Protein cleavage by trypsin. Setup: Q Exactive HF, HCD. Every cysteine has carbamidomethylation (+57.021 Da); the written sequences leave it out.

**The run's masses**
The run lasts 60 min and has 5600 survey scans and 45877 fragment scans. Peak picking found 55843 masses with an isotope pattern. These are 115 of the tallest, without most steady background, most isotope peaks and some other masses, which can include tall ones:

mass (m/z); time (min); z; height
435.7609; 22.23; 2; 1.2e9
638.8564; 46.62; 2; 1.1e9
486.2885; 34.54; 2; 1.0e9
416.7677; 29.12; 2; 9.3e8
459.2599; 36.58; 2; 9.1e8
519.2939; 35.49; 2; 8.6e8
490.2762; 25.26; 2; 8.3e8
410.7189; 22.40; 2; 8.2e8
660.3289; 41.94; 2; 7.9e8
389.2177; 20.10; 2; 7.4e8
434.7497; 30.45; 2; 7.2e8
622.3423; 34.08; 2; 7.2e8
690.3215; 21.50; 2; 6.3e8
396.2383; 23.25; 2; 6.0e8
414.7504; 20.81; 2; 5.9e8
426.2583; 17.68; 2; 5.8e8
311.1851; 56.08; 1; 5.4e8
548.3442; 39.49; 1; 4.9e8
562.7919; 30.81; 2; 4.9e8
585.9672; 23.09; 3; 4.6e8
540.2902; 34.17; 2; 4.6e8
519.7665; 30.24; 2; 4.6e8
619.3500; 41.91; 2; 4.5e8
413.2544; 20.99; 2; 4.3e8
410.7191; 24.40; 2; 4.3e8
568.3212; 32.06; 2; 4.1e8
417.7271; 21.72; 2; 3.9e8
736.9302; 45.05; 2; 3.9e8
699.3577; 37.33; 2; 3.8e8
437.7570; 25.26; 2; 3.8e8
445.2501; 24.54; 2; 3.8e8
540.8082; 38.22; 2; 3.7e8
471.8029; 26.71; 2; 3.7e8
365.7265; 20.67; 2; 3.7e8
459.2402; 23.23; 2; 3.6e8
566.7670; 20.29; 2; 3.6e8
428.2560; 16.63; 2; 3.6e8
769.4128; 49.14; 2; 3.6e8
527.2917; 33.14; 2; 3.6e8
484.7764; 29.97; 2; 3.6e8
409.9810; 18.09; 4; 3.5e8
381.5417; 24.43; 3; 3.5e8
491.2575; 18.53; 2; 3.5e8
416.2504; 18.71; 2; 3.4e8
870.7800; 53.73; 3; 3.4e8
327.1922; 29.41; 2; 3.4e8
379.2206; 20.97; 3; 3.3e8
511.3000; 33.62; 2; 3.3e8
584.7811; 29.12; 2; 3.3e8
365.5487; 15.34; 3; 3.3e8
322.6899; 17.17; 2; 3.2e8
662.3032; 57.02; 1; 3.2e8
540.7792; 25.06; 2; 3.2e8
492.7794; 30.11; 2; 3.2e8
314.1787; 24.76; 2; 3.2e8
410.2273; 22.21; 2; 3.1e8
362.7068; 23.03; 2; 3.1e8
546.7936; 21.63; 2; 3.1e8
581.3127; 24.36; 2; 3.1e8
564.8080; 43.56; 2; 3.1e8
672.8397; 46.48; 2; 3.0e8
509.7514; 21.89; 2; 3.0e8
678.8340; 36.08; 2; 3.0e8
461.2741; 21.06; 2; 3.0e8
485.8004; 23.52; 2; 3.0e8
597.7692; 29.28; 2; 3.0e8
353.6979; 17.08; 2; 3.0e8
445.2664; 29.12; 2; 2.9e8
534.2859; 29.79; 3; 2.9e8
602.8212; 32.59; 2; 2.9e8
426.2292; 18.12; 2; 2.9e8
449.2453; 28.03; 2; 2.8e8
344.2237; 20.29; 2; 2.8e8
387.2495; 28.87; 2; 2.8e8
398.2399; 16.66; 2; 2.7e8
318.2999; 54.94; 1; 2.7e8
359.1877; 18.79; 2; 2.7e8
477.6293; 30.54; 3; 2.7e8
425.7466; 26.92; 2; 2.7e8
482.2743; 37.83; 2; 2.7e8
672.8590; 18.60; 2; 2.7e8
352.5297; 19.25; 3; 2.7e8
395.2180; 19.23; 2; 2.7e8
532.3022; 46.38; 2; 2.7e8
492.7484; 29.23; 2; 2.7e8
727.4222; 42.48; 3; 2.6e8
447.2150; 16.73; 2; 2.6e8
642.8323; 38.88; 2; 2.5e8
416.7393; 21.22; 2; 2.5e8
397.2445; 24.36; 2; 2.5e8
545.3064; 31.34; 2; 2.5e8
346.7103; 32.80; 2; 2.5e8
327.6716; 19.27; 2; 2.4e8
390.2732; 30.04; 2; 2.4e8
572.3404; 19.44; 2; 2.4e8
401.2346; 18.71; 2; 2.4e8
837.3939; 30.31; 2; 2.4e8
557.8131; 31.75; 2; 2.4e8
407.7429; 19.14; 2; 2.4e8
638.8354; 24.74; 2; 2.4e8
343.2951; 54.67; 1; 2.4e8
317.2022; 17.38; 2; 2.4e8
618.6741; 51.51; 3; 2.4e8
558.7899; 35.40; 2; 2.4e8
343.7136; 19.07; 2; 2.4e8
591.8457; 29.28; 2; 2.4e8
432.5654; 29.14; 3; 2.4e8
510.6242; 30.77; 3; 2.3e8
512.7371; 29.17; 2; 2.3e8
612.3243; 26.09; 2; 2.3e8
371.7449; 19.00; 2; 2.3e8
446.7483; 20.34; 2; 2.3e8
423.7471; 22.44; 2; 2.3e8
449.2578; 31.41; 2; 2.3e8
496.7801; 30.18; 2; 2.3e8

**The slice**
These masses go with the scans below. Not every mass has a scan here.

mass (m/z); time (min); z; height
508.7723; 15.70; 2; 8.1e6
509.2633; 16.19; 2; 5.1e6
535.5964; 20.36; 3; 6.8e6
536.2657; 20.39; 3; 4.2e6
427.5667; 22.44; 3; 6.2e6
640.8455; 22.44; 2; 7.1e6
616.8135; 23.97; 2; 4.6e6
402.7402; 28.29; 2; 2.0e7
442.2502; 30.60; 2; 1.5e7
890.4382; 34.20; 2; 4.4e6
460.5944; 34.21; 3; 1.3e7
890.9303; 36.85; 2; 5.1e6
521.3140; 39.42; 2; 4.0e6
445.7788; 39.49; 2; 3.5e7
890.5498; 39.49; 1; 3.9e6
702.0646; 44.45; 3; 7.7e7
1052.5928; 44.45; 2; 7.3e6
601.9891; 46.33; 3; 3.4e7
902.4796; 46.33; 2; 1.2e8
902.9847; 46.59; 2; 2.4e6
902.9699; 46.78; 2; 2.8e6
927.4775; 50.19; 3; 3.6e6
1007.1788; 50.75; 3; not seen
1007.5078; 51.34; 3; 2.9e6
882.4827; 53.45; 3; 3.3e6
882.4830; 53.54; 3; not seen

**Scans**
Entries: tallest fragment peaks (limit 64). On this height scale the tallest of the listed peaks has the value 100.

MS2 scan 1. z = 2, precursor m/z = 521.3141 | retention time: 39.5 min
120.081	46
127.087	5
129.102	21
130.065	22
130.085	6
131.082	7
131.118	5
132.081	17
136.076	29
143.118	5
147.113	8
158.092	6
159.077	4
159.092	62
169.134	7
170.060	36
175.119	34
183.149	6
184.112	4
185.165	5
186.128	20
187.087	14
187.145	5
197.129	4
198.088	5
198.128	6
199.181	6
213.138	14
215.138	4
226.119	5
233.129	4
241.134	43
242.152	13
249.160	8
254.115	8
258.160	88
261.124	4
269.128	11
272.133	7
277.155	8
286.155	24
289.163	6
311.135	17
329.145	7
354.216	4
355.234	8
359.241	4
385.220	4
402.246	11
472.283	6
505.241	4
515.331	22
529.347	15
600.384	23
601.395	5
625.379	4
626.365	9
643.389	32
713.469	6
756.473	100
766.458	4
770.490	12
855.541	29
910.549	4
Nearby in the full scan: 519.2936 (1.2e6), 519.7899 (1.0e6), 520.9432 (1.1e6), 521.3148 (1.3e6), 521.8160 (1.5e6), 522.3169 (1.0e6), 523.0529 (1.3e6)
Call: WVLQLLNR, 0.99
Marked peaks:
mz,ion
756.473,y6
258.160,a2
159.092,imm(W)
175.119,y1
643.389,y5
855.541,y7
286.155,b2
515.331,y4
242.152,internal LQ
402.246,y3
626.365,y5-NH3
355.234,internal LQL
272.133,y2-NH3
289.163,y2
158.092,y1-NH3
385.220,y3-NH3

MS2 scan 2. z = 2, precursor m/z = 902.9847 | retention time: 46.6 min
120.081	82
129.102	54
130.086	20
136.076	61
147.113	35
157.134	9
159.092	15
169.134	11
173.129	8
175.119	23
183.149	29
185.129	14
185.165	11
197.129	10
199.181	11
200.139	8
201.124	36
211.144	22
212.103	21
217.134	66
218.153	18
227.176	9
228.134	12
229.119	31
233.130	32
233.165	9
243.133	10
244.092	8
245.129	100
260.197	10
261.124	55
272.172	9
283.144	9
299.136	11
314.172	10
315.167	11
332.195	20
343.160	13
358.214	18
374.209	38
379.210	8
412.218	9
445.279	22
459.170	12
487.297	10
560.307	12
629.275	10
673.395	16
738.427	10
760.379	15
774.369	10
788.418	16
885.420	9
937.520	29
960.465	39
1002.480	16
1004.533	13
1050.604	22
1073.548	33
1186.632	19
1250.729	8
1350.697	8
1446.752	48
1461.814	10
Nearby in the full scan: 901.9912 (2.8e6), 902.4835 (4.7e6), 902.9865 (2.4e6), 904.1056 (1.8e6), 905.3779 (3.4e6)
Call: FPIPYILGDDLDLNAK with an M+1 precursor, 0.99
Marked peaks:
mz,ion
245.129,b2
120.081,imm(F)
217.134,a2
136.076,imm(Y)
261.124,internal PY
129.102,y1-H2O
1446.752,y13
960.465,y9
374.209,internal IPY
201.124,y2-NH3
147.113,y1
1073.548,y10
233.130,internal PY-CO
229.119,internal DL
183.149,internal PI-CO
211.144,internal PI
445.279,y4
332.195,y3
130.086,y1-NH3
1186.632,y11
218.153,y2
358.214,b3
788.418,y7
673.395,y6
343.160,internal DLN
228.134,internal LN
459.170,internal DDLD
560.307,y5
315.167,y3-NH3
199.181,internal IL-CO
487.297,internal IPYI
885.420,y8-H2O
227.176,internal IL
200.139,y2-H2O

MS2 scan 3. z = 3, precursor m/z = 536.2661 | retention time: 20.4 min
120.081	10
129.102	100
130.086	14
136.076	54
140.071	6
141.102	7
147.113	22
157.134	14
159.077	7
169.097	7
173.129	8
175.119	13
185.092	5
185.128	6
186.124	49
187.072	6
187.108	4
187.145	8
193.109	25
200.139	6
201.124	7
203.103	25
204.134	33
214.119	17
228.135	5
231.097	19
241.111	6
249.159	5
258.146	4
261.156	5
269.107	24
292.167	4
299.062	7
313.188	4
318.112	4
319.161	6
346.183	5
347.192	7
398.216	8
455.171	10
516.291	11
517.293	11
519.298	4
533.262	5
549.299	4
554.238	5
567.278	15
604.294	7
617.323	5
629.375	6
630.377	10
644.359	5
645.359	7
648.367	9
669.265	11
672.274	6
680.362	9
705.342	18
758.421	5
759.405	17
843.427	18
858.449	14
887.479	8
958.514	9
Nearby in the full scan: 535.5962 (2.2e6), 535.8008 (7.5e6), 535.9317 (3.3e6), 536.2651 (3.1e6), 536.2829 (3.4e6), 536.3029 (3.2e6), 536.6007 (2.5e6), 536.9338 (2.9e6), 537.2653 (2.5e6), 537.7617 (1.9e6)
Call: HMGEVDYKVNIDGK with an M+2 precursor, 0.99
Marked peaks:
mz,ion
129.102,y1-H2O
136.076,imm(Y)
186.124,y2-H2O
204.134,y2
269.107,b2
147.113,y1
130.086,y1-NH3
669.265,b6
455.171,b4
645.359,y6
241.111,a2
319.161,y3
554.238,b5
318.112,internal MGE
187.108,y2-NH3

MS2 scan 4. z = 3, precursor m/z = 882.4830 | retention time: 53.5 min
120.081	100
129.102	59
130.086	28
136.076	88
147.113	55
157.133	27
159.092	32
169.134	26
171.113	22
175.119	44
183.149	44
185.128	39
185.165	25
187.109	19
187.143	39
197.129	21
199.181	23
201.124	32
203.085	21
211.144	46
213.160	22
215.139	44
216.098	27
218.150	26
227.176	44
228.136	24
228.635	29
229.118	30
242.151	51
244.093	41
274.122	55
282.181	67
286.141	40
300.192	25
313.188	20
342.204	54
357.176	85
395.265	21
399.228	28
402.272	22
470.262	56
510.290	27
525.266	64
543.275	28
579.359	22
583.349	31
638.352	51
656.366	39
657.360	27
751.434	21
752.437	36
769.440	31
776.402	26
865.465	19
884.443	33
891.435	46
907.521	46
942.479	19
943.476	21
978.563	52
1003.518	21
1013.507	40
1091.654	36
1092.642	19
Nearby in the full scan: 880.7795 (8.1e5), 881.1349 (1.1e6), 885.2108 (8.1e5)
Call: MAALEGGAGALALASGAAAIAYTLQALAK, 0.90
Marked peaks:
mz,ion
136.076,imm(Y)
357.176,internal LEGG
129.102,y1-H2O
147.113,y1
274.122,b3
978.563,y9
242.151,internal GAL
907.521,y8
244.093,internal EGG
1013.507,b12
1091.654,y10
201.124,y2-NH3
130.086,y1-NH3
216.098,internal ASG
218.150,y2
402.272,y4
943.476,b11 M+1
203.085,b2
313.188,internal LQA
942.479,b11

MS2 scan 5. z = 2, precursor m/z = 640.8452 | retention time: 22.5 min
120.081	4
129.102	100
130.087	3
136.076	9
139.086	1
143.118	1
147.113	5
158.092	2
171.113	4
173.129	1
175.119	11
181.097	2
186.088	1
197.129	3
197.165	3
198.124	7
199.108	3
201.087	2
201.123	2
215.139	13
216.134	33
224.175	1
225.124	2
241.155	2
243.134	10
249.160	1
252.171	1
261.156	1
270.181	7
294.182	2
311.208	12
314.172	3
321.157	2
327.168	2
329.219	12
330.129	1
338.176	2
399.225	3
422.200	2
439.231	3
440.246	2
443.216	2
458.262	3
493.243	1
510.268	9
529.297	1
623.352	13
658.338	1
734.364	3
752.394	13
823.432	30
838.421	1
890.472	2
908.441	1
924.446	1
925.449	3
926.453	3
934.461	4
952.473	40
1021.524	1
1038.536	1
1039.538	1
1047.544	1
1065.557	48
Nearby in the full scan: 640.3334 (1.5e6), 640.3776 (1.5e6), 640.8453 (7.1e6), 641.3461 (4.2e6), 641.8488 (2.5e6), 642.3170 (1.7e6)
Call: SKLEAEIATYR, 0.99
Marked peaks:
mz,ion
1065.557,y9
952.473,y8
216.134,b2
823.432,y7
215.139,internal LE-CO
752.394,y6
623.352,y5
329.219,b3
311.208,b3-H2O
175.119,y1
243.134,internal LE
510.268,y4
136.076,imm(Y)
198.124,b2-H2O
934.461,y8-H2O
458.262,b4
439.231,y3
199.108,b2-NH3
314.172,internal LEA
321.157,y2-NH3
443.216,internal LEAE
225.124,internal LE-H2O
422.200,y3-NH3
201.087,internal EA
158.092,y1-NH3
440.246,b4-H2O
493.243,y4-NH3
529.297,b5
658.338,b6
330.129,internal EAE
1047.544,y9-H2O

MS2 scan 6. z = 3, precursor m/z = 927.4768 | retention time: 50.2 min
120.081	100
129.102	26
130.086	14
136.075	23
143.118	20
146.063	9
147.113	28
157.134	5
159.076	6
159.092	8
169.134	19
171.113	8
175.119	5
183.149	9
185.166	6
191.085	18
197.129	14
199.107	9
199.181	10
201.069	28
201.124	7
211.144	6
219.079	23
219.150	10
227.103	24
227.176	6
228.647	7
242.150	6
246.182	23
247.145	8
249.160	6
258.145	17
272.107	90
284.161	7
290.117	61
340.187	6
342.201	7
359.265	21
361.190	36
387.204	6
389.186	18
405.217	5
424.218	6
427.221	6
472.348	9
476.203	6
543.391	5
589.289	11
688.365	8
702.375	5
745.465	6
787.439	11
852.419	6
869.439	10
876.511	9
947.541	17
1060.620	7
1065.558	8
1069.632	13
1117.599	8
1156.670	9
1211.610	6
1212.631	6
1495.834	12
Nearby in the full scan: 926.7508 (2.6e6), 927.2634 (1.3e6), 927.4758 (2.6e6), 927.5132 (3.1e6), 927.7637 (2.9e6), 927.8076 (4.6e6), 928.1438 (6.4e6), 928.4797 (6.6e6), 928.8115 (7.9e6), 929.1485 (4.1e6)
Call: MSAVFSDGQEVNRDALIAMMAAILVK, 0.90
Marked peaks:
mz,ion
120.081,imm(F)
272.107,b3-H2O
290.117,b3
361.190,a4
147.113,y1
201.069,b2-H2O
129.102,y1-H2O
219.079,b2
246.182,y2
359.265,y3
143.118,internal AV-CO
389.186,b4
191.085,a2
258.145,internal SAV
947.541,y9
130.086,y1-NH3
199.181,internal LI-CO
219.150,internal VF-CO
472.348,y4
876.511,y8
247.145,internal VF
171.113,internal AV
1060.620,y10
387.204,internal MAAI
227.176,internal LI
745.465,y7
159.076,internal SA
543.391,y5

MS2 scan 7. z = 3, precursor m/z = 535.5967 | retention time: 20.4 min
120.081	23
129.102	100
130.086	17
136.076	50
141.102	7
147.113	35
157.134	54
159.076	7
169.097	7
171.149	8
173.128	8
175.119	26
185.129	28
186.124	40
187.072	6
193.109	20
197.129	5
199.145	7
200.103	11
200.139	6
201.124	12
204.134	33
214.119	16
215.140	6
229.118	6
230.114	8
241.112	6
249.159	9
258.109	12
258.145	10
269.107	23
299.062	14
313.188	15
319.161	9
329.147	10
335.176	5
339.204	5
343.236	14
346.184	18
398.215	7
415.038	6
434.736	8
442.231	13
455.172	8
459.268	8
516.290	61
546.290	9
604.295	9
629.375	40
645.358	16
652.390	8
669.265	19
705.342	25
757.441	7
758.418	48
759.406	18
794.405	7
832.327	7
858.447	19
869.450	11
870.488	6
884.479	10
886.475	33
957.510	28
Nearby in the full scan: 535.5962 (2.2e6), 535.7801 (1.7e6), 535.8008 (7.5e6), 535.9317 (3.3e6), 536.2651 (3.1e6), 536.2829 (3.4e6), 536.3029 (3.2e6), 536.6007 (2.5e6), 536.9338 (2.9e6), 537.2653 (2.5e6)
Call: HMGEVDYKVNIDGK, 0.99
Marked peaks:
mz,ion
129.102,y1-H2O
136.076,imm(Y)
186.124,y2-H2O
147.113,y1
204.134,y2
269.107,b2
669.265,b6
130.086,y1-NH3
645.358,y6
546.290,y5
319.161,y3
455.172,b4
832.327,b7
241.112,a2
Likely interfering peptide: IAQEIGLGNR (2+, m/z 535.80): y1 175.119, b2 185.129, b3 313.188, y3 346.184, b4 442.231, y4 459.268, y5 516.290, y6 629.375, y7 758.418, y8 886.475, y9 957.510

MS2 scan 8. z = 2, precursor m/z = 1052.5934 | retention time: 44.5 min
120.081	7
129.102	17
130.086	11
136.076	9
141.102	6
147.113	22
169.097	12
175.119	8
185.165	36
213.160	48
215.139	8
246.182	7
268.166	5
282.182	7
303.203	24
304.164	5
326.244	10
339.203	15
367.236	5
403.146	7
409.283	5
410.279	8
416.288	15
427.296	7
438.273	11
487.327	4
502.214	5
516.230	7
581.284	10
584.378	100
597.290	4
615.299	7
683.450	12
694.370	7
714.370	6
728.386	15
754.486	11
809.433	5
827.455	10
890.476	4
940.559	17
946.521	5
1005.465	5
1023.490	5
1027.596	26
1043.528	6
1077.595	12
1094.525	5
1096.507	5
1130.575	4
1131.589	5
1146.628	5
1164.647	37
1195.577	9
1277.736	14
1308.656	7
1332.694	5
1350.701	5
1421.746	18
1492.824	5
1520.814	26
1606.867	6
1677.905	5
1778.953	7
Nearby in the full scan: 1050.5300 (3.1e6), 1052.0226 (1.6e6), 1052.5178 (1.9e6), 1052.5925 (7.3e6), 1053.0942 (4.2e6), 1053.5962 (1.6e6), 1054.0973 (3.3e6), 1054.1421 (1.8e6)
Call: VIITADDVLHSWAVPALGVK, 0.99
Marked peaks:
mz,ion
584.378,y6
213.160,b2
1164.647,b11
185.165,a2
1520.814,b14
1027.596,y10
303.203,y3
147.113,y1
1421.746,b13
129.102,y1-H2O
940.559,y9
728.386,b7
416.288,y4
339.203,internal AVPA
1277.736,y12
169.097,internal PA
1077.595,b10
683.450,y7
754.486,y8
130.086,y1-NH3
438.273,internal PALGV
326.244,b3
827.455,b8
215.139,internal IT
403.146,internal TADD
427.296,b4
246.182,y2
1778.953,y17
282.182,internal PAL
1606.867,y15
141.102,internal PA-CO
268.166,internal AVP
1492.824,a14
1146.628,b11-H2O
1677.905,y16
1332.694,b12-H2O
809.433,b15++
1350.701,b12
946.521,y18++
409.283,b4-H2O
487.327,y5

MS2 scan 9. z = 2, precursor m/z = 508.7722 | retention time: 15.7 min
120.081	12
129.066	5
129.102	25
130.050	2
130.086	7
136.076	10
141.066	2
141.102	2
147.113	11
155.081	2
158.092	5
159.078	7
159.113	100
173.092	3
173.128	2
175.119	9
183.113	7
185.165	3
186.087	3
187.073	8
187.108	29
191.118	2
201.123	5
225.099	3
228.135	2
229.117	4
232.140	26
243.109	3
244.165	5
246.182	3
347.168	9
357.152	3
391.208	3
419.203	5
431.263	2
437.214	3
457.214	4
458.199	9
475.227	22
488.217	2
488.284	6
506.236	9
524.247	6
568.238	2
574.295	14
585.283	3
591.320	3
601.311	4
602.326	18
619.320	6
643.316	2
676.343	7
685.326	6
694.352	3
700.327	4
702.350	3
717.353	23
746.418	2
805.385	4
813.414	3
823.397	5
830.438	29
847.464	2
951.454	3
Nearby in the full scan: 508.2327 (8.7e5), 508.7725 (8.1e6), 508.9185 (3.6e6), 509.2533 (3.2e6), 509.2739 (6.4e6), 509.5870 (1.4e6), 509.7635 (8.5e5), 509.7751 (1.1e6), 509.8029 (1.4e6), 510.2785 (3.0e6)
Call: SVLDNGGQVK, 0.99
Marked peaks:
mz,ion
159.113,a2
830.438,y8
187.108,b2
129.102,y1-H2O
717.353,y7
602.326,y6
147.113,y1
130.086,y1-NH3
488.284,y5
158.092,internal GQ-CO
201.123,internal LD-CO
700.327,y7-NH3
229.117,internal LD
246.182,y2
813.414,y8-NH3
357.152,internal NGGQ
243.109,internal GGQ
186.087,internal GQ
228.135,internal QV
431.263,y4

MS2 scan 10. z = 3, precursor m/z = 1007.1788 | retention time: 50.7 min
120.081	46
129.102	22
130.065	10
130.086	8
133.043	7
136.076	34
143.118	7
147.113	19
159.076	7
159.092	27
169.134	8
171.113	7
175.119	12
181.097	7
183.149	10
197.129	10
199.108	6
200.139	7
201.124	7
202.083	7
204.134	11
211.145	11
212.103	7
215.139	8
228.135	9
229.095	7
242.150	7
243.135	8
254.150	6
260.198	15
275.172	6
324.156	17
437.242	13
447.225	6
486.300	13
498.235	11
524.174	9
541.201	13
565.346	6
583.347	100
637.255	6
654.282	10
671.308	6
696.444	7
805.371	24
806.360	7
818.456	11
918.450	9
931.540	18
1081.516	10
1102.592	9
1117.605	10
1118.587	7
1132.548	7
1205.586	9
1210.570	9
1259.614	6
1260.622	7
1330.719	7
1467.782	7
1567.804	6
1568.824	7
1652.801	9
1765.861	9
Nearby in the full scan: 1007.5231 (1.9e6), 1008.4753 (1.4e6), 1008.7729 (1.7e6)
Call: ASNNGNIIDFALGYTHN[+0.9840]IFMQLPPEIK with an M+1 precursor, 0.55 / ASNNGNIIDFALGYTHNIFMQLPPEIK with an M+2 precursor, 0.35
The extra dalton could be deamidation or an isotope peak.
Marked peaks for the leading candidate:
mz,ion
583.347,y5
120.081,imm(F)
136.076,imm(Y)
129.102,y1-H2O
147.113,y1
324.156,internal PPE
260.198,y2
437.242,internal LPPE
541.201,b6-NH3
486.300,y4
654.282,b7-NH3
1102.592,y9
130.086,y1-NH3
1568.824,y13
159.076,b2
242.150,internal ALG
1330.719,y11
1467.782,y12
671.308,b7
447.225,internal IDFA

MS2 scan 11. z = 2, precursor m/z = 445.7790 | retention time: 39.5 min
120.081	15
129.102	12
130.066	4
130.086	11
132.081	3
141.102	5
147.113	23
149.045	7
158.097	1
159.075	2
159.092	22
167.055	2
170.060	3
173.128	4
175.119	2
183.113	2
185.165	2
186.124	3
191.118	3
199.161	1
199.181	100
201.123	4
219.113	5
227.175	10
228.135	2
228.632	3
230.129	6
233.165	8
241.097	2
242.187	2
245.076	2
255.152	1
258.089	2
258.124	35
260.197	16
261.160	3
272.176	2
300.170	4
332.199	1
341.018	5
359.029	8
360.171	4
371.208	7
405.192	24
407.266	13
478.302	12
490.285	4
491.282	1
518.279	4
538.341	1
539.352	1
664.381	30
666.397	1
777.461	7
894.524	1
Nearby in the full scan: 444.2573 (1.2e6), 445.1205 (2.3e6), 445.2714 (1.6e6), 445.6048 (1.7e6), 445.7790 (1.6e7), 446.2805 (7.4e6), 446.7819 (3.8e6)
Call: IIWAFIK, 0.99
Marked peaks:
mz,ion
199.181,a2
258.124,internal WA
664.381,y5
405.192,internal WAF
147.113,y1
159.092,imm(W)
260.197,y2
120.081,imm(F)
407.266,y3
129.102,y1-H2O
478.302,y4
130.086,y1-NH3
227.175,b2
233.165,internal FI-CO
371.208,internal IWA
777.461,y6
230.129,internal WA-CO
219.113,internal AF
518.279,internal IWAF
300.170,internal IW
191.118,internal AF-CO
261.160,internal FI
272.176,internal IW-CO
242.187,y2-H2O
332.199,internal AFI

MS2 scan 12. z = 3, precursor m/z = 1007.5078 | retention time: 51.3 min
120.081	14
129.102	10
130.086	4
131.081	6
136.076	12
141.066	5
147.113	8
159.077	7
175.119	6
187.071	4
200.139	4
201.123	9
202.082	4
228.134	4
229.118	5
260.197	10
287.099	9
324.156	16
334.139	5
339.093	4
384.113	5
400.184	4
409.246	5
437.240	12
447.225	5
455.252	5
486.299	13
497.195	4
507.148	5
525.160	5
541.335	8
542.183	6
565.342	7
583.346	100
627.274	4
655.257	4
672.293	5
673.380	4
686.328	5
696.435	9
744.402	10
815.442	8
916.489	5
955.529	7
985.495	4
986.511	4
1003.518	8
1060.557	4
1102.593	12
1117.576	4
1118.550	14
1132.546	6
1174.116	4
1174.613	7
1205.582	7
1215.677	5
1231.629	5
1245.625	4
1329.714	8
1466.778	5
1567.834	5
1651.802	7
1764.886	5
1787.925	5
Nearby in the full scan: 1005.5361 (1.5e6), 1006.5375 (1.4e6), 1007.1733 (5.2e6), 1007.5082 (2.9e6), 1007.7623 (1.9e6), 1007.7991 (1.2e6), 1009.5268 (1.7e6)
Call: ASNN[+0.9840]GNIIDFALGYTHNIFMQLPPEIK with an M+2 precursor, 0.75 / ASN[+0.9840]NGNIIDFALGYTHNIFMQLPPEIK with an M+2 precursor, 0.15
Marked peaks for the leading candidate:
mz,ion
583.346,y5
324.156,internal PPE
120.081,imm(F)
486.299,y4
437.240,internal LPPE
1102.593,y9
136.076,imm(Y)
129.102,y1-H2O
260.197,y2
696.435,y6
287.099,internal NN[+0.9840]G
201.123,internal ID-CO
147.113,y1
1329.714,y11
159.077,b2
565.342,y5-H2O
1174.613,y20++ M+1
955.529,y8
131.081,a2
542.183,b6-NH3
229.118,internal ID
672.293,b7
1466.778,y12
447.225,internal IDFA
141.066,b2-H2O
1787.925,y15
1215.677,y10
334.139,internal DFA
1567.834,y13
986.511,y17++
1174.116,y20++
200.139,internal NI-CO
400.184,internal N[+0.9840]GNI
228.134,internal NI
202.082,internal SN
655.257,b7-NH3
1117.576,y19++
130.086,y1-NH3

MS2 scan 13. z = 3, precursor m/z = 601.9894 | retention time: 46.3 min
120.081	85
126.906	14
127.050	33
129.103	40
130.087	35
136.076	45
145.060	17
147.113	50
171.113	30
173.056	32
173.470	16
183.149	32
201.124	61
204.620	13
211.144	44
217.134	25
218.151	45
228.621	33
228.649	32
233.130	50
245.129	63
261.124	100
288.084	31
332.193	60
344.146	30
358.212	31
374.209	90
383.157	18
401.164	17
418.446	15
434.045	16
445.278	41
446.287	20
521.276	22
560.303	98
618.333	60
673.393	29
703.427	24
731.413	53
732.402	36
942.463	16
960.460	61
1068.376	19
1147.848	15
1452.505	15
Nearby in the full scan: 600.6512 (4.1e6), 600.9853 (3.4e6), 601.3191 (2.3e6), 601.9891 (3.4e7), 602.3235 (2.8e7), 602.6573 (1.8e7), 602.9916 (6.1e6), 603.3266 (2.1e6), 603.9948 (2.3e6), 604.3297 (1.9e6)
Call: FPIPYILGDDLDLNAK, 0.99
Marked peaks:
mz,ion
261.124,internal PY
560.303,y5
374.209,internal IPY
120.081,imm(F)
245.129,b2
201.124,y2-NH3
960.460,y9
332.193,y3
618.333,b5
731.413,b6
233.130,internal PY-CO
147.113,y1
136.076,imm(Y)
218.151,y2
211.144,internal PI
445.278,y4
129.103,y1-H2O
130.087,y1-NH3
183.149,internal PI-CO
173.056,internal GD
358.212,b3
288.084,internal GDD
171.113,internal LG
344.146,internal DDL
673.393,y6
217.134,a2
401.164,internal LGDD
145.060,internal GD-CO
942.463,y9-H2O

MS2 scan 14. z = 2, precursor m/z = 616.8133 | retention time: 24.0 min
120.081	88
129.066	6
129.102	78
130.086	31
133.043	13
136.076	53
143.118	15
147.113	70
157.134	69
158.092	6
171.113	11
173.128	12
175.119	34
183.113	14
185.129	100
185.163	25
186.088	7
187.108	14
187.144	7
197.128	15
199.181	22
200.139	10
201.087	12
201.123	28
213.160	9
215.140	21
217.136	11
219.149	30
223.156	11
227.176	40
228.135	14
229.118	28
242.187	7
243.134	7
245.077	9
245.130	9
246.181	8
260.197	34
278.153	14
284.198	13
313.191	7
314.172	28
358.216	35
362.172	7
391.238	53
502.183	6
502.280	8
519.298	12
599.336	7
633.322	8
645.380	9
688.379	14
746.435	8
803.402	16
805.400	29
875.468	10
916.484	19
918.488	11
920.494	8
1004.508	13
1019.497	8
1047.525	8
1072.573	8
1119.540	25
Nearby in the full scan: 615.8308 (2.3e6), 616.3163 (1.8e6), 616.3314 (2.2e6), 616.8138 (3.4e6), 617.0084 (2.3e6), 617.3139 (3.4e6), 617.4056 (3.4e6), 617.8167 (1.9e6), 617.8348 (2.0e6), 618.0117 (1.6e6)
Call: IDEEQVQLMK, 0.99
Marked peaks:
mz,ion
129.102,y1-H2O
147.113,y1
391.238,y3
130.086,y1-NH3
229.118,b2
201.123,a2
1119.540,y9
278.153,y2
1004.508,y8
519.298,y4
875.468,y7

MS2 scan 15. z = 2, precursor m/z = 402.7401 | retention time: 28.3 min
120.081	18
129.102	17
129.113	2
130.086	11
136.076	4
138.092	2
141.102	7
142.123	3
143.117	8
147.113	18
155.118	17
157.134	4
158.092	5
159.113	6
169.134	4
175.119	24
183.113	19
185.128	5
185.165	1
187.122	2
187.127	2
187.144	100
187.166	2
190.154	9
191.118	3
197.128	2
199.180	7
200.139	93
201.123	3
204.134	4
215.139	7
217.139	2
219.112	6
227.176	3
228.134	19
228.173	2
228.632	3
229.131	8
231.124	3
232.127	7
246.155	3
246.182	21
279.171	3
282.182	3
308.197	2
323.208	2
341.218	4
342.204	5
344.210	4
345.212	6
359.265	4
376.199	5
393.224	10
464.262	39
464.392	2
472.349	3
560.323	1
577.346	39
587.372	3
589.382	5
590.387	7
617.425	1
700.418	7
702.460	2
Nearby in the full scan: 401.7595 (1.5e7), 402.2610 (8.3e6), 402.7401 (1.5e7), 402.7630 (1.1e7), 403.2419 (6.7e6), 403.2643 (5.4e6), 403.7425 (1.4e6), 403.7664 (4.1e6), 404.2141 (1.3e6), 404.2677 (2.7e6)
Call: NLIAFAR, 0.98
Marked peaks:
mz,ion
200.139,a2
464.262,y4
577.346,y5
175.119,y1
228.134,b2
120.081,imm(F)
393.224,y3
229.131,y2-NH3
199.180,internal LI-CO
219.112,internal AF
158.092,y1-NH3
376.199,y3-NH3
185.128,internal IA
341.218,b3
157.134,internal IA-CO
227.176,internal LI
246.155,y2
191.118,internal AF-CO
129.113,imm(R)
323.208,b3-H2O
560.323,y5-NH3

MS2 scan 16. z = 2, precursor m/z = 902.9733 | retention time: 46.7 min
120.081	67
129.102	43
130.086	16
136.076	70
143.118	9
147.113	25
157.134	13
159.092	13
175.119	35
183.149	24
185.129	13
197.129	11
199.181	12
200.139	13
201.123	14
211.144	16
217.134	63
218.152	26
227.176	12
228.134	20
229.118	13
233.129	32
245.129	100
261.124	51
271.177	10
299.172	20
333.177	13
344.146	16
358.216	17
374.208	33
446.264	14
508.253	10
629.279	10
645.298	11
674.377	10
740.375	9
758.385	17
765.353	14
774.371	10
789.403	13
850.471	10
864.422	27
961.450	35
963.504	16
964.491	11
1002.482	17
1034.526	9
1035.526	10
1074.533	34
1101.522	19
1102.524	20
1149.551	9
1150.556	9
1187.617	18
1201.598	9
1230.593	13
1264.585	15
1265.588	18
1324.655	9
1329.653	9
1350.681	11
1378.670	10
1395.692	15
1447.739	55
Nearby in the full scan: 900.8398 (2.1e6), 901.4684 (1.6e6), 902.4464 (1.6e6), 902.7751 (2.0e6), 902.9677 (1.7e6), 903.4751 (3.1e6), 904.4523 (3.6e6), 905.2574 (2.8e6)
Compared with scan 13, this peptide measures about 0.99 Da heavier. The peaks in common include that scan's b2, b3, y1 and y2. Shifted by that mass: scan 13's y3 to 333.177, y4 to 446.264, y6 to 674.377, y9 to 961.450.
Call: FPIPYILGDDLDLN[+0.9840]AK, 0.99
Marked peaks:
mz,ion
245.129,b2
136.076,imm(Y)
120.081,imm(F)
217.134,a2
1447.739,y13
261.124,internal PY
129.102,y1-H2O
961.450,y9
1074.533,y10
374.208,internal IPY
233.129,internal PY-CO
218.152,y2
147.113,y1
183.149,internal PI-CO
1187.617,y11
358.216,b3
130.086,y1-NH3
211.144,internal PI
344.146,internal DDL
201.123,y2-NH3
446.264,y4
229.118,internal DL
333.177,y3
789.403,y7
200.139,y2-H2O
227.176,internal IL
199.181,internal IL-CO
1350.681,y12
674.377,y6

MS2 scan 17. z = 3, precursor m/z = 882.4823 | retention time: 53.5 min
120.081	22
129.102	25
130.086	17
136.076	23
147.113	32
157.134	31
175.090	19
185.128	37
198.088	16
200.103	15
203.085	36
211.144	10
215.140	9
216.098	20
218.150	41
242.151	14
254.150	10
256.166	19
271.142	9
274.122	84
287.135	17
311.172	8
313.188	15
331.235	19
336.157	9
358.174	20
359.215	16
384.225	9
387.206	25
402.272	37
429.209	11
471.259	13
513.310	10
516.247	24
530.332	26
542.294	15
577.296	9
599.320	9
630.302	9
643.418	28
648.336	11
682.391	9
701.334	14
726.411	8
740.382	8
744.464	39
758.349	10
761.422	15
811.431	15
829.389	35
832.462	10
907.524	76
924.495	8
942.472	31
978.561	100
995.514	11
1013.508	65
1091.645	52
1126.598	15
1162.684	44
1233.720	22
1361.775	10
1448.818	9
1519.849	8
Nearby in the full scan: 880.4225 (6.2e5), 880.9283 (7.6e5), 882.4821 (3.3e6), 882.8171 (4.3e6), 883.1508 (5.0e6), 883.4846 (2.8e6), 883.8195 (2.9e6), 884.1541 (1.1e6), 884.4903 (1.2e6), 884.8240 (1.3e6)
Same precursor as scan 4 and at about the same time. Recurring here: scan 4's b11, b12, y1, y2, y4, y8, y9 and y10.
Call: MAALEGGAGALALASGAAAIAYTLQALAK, 0.99
Marked peaks:
mz,ion
978.561,y9
274.122,b3
907.524,y8
1013.508,b12
1091.645,y10
1162.684,y11
218.150,y2
744.464,y7
402.272,y4
185.128,internal AL
203.085,b2
829.389,b10
147.113,y1
942.472,b11
157.134,internal AL-CO
643.418,y6
530.332,y5
387.206,b4
129.102,y1-H2O
516.247,b5
136.076,imm(Y)
1233.720,y12
216.098,internal ASG
175.090,a2
256.166,internal AAL
331.235,y3
287.135,internal ASGA
130.086,y1-NH3
198.088,internal ASG-H2O
313.188,internal LQA
200.103,internal QA
1126.598,b13
242.151,internal LQ
701.334,b8
1361.775,y14
513.310,y5-NH3
758.349,b9
215.140,internal TL
1448.818,y15
271.142,internal GAAA
384.225,internal QALA
336.157,internal AYT
1519.849,y16

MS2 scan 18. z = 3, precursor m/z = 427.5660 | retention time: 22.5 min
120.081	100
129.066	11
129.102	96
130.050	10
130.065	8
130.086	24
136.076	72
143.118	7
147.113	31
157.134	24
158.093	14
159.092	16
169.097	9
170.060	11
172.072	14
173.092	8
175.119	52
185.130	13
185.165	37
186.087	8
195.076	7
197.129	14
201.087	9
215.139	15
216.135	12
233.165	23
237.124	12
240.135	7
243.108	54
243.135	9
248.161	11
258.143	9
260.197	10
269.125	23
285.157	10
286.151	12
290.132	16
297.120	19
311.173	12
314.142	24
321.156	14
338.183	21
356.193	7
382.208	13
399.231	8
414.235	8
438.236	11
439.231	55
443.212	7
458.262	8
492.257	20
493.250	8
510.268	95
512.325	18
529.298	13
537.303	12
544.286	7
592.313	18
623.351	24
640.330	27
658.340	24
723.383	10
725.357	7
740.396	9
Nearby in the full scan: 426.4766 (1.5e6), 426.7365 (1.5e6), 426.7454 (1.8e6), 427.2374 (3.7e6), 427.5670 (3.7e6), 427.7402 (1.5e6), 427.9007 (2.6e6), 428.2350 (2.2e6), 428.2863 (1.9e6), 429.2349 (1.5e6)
The same neutral mass as scan 5, in a different charge state and at about the same time. The peaks in common include that scan's b2, b4, b5, b6, y1, y3, y4 and y5.
Call: SKLEAEIATYR, 0.99
Marked peaks:
mz,ion
510.268,y4
136.076,imm(Y)
439.231,y3
175.119,y1
640.330,b6-H2O
658.340,b6
623.351,y5
338.183,y2
492.257,y4-H2O
321.156,y2-NH3
158.093,y1-NH3
529.298,b5
216.135,b2
458.262,b4
443.212,internal LEAE

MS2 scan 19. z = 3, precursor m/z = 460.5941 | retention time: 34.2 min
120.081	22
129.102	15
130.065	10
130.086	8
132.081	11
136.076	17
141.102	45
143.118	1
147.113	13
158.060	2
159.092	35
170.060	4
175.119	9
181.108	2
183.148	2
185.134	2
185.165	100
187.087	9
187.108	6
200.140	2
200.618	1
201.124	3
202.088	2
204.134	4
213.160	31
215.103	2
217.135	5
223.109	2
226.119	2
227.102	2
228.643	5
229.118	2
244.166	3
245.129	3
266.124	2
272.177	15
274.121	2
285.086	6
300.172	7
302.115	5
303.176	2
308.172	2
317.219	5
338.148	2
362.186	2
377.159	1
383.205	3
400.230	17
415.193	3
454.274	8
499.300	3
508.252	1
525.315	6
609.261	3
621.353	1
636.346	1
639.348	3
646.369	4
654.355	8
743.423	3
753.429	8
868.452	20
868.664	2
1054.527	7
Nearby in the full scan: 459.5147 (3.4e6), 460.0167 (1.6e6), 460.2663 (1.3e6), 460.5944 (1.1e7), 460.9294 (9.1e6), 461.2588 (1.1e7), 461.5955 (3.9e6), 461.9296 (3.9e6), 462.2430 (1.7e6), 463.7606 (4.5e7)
Call: LVLWDVEAHGLK, 0.99
Marked peaks:
mz,ion
185.165,a2
159.092,imm(W)
213.160,b2
868.452,y8
129.102,y1-H2O
272.177,internal LW-CO
147.113,y1
654.355,y6
130.086,y1-NH3
753.429,y7
454.274,y4
300.172,internal LW
1054.527,y9
525.315,y5
187.108,internal DV-CO
302.115,internal WD
317.219,y3
201.124,internal VE-CO
274.121,internal WD-CO
266.124,internal AHG
215.103,internal DV
308.172,internal HGL
338.148,internal EAH
229.118,internal VE
636.346,y6-H2O

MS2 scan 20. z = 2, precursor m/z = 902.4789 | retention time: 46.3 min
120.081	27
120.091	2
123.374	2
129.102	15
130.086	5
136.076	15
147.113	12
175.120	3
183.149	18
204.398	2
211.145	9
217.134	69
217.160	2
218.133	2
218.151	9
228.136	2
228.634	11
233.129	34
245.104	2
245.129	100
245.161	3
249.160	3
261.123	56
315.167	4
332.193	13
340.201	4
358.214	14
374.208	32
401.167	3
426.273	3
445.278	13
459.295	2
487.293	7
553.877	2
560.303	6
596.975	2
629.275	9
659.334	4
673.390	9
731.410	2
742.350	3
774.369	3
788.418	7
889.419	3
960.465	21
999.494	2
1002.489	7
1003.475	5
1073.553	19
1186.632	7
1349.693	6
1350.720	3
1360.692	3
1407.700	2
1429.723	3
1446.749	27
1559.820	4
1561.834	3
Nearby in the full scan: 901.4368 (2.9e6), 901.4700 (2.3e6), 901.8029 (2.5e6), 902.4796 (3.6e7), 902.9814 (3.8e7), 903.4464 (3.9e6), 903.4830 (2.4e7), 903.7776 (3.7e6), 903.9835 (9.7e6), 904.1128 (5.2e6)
The same neutral mass as scan 13, in a different charge state and at about the same time. The peaks in common include that scan's b6, y1, y2, y3, y4, y5, y6 and y9.
Call: FPIPYILGDDLDLNAK, 0.99
Marked peaks:
mz,ion
245.129,b2
217.134,a2
261.123,internal PY
233.129,internal PY-CO
374.208,internal IPY
120.081,imm(F)
1446.749,y13
960.465,y9
1073.553,y10
183.149,internal PI-CO
129.102,y1-H2O
136.076,imm(Y)
358.214,b3
445.278,y4
332.193,y3
147.113,y1
673.390,y6
211.145,internal PI
218.151,y2
1186.632,y11
487.293,internal IPYI
788.418,y7
560.303,y5
1349.693,y12
130.086,y1-NH3
1559.820,y14
315.167,y3-NH3
340.201,b3-H2O
1429.723,y13-NH3
401.167,internal LGDD
731.410,b6
228.136,internal LN

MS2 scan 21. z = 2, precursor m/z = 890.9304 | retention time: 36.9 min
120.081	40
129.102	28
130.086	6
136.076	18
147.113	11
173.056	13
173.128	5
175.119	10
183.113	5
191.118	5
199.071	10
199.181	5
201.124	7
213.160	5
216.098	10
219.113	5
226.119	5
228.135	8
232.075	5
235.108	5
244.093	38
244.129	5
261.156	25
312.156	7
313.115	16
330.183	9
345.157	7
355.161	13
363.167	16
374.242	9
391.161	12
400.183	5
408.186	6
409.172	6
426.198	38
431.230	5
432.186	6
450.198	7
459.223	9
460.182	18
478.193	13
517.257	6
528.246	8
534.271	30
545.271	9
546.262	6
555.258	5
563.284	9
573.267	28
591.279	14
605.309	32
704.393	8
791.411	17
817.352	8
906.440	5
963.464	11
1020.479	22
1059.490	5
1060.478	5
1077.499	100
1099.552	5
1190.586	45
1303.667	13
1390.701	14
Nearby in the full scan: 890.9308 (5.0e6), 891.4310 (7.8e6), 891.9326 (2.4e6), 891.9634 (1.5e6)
Call: N[+0.9840]GAFSLIGGGDSVACINK, 0.98
Marked peaks:
mz,ion
1077.499,b12
1190.586,y12
120.081,imm(F)
244.093,b3
605.309,y5
534.271,y4
573.267,b6-H2O
129.102,y1-H2O
261.156,y2
1020.479,y10
460.182,b5-H2O
791.411,y7
363.167,a4
591.279,b6
1390.701,y14
1303.667,y13
173.056,b2
478.193,b5
391.161,b4
147.113,y1
963.464,y9
216.098,a3
563.284,a6
374.242,y3
228.135,internal IN
201.124,internal SL
450.198,a5
130.086,y1-NH3
235.108,internal FS
232.075,internal AC
183.113,internal SL-H2O
219.113,internal AF
906.440,y8
191.118,internal AF-CO
244.129,y2-NH3
173.128,internal SL-CO

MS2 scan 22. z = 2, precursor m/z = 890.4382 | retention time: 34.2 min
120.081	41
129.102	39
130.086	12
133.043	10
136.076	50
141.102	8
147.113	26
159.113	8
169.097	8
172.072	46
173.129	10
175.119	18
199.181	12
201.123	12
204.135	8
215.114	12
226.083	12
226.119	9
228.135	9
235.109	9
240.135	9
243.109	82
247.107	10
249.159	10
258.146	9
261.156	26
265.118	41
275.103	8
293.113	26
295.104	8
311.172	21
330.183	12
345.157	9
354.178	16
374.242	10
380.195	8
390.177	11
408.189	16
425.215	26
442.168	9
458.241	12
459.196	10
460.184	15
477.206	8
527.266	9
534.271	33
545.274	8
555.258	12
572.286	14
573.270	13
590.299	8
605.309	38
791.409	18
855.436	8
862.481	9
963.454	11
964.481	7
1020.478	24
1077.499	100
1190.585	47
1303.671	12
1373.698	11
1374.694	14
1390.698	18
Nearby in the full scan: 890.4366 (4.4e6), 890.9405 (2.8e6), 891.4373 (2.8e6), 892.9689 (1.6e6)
Against scan 21, this peptide measures about 0.98 Da lighter. Shared peaks include scan 21's y4, y5, y7, y9, y10, y12, y13 and y14. Moved by the same mass: that scan's b2 to 172.072, b3 to 243.109, b4 to 390.177, b5 to 477.206, b6 to 590.299.
Call: NGAFSLIGGGDSVACINK, 0.99
Marked peaks:
mz,ion
1077.499,y11
243.109,b3
1190.585,y12
172.072,b2
120.081,imm(F)
129.102,y1-H2O
605.309,y5
534.271,y4
147.113,y1
261.156,y2
1020.478,y10
791.409,y7
1390.698,y14
460.184,b5-NH3
572.286,b6-H2O
573.270,b6-NH3
226.083,b3-NH3
1303.671,y13
215.114,a3
201.123,internal SL
130.086,y1-NH3
390.177,b4
963.454,y9
459.196,b5-H2O
173.129,internal SL-CO
133.043,imm(C(cam))
374.242,y3
345.157,internal ACI
235.109,internal FS
228.135,internal IN
258.146,internal SVA
240.135,internal SVA-H2O
477.206,b5
590.299,b6

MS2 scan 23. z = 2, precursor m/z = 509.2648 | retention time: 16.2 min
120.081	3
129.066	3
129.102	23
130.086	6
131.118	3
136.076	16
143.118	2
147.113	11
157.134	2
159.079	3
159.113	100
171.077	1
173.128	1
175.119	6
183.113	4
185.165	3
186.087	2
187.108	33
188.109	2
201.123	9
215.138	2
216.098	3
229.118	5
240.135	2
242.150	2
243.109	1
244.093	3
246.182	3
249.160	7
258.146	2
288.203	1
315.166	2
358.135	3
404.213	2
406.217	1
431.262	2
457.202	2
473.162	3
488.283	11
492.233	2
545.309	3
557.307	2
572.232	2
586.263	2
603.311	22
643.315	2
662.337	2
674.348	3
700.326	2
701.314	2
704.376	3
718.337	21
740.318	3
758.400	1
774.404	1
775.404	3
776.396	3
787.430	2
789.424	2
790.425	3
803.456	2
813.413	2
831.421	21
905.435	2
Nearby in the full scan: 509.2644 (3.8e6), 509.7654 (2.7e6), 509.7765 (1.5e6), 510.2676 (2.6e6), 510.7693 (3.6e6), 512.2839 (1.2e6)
Relative to scan 9, this peptide measures about 0.99 Da heavier. Shared peaks include that scan's b2, y1, y2, y4 and y5. Shifted by that mass: scan 9's y6 to 603.311, y7 to 718.337, y8 to 831.421.
Call: SVLDN[+0.9840]GGQVK, 0.99
Marked peaks:
mz,ion
159.113,a2
187.108,b2
129.102,y1-H2O
603.311,y6
718.337,y7
831.421,y8
488.283,y5
147.113,y1
201.123,internal LD-CO
130.086,y1-NH3
229.118,internal LD
246.182,y2
358.135,internal N[+0.9840]GGQ
431.262,y4
701.314,y7-NH3
188.109,b2 M+1
186.087,internal GQ
700.326,y7-H2O
813.413,y8-H2O
243.109,internal GGQ

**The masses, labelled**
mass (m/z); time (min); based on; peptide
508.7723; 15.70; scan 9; SVLDNGGQVK
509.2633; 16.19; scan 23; SVLDN[+0.9840]GGQVK
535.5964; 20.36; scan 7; HMGEVDYKVNIDGK
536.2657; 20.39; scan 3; HMGEVDYKVNIDGK with an M+2 precursor
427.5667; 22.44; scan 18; SKLEAEIATYR
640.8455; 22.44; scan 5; SKLEAEIATYR
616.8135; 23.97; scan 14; IDEEQVQLMK
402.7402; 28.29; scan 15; NLIAFAR
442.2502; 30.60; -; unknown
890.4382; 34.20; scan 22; NGAFSLIGGGDSVACINK
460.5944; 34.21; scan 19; LVLWDVEAHGLK
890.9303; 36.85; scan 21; N[+0.9840]GAFSLIGGGDSVACINK
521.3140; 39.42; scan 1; WVLQLLNR
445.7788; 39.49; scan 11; IIWAFIK
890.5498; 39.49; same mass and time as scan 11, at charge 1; IIWAFIK
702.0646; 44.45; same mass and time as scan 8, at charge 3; VIITADDVLHSWAVPALGVK
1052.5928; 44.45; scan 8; VIITADDVLHSWAVPALGVK
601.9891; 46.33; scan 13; FPIPYILGDDLDLNAK
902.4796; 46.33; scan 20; FPIPYILGDDLDLNAK
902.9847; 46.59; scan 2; FPIPYILGDDLDLNAK with an M+1 precursor
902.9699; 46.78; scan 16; FPIPYILGDDLDLN[+0.9840]AK
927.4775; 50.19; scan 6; MSAVFSDGQEVNRDALIAMMAAILVK
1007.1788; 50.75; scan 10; ASNNGNIIDFALGYTHN[+0.9840]IFMQLPPEIK with an M+1 precursor (uncertain)
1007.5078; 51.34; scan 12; ASNN[+0.9840]GNIIDFALGYTHNIFMQLPPEIK with an M+2 precursor (uncertain)
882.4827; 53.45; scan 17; MAALEGGAGALALASGAAAIAYTLQALAK
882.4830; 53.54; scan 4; MAALEGGAGALALASGAAAIAYTLQALAK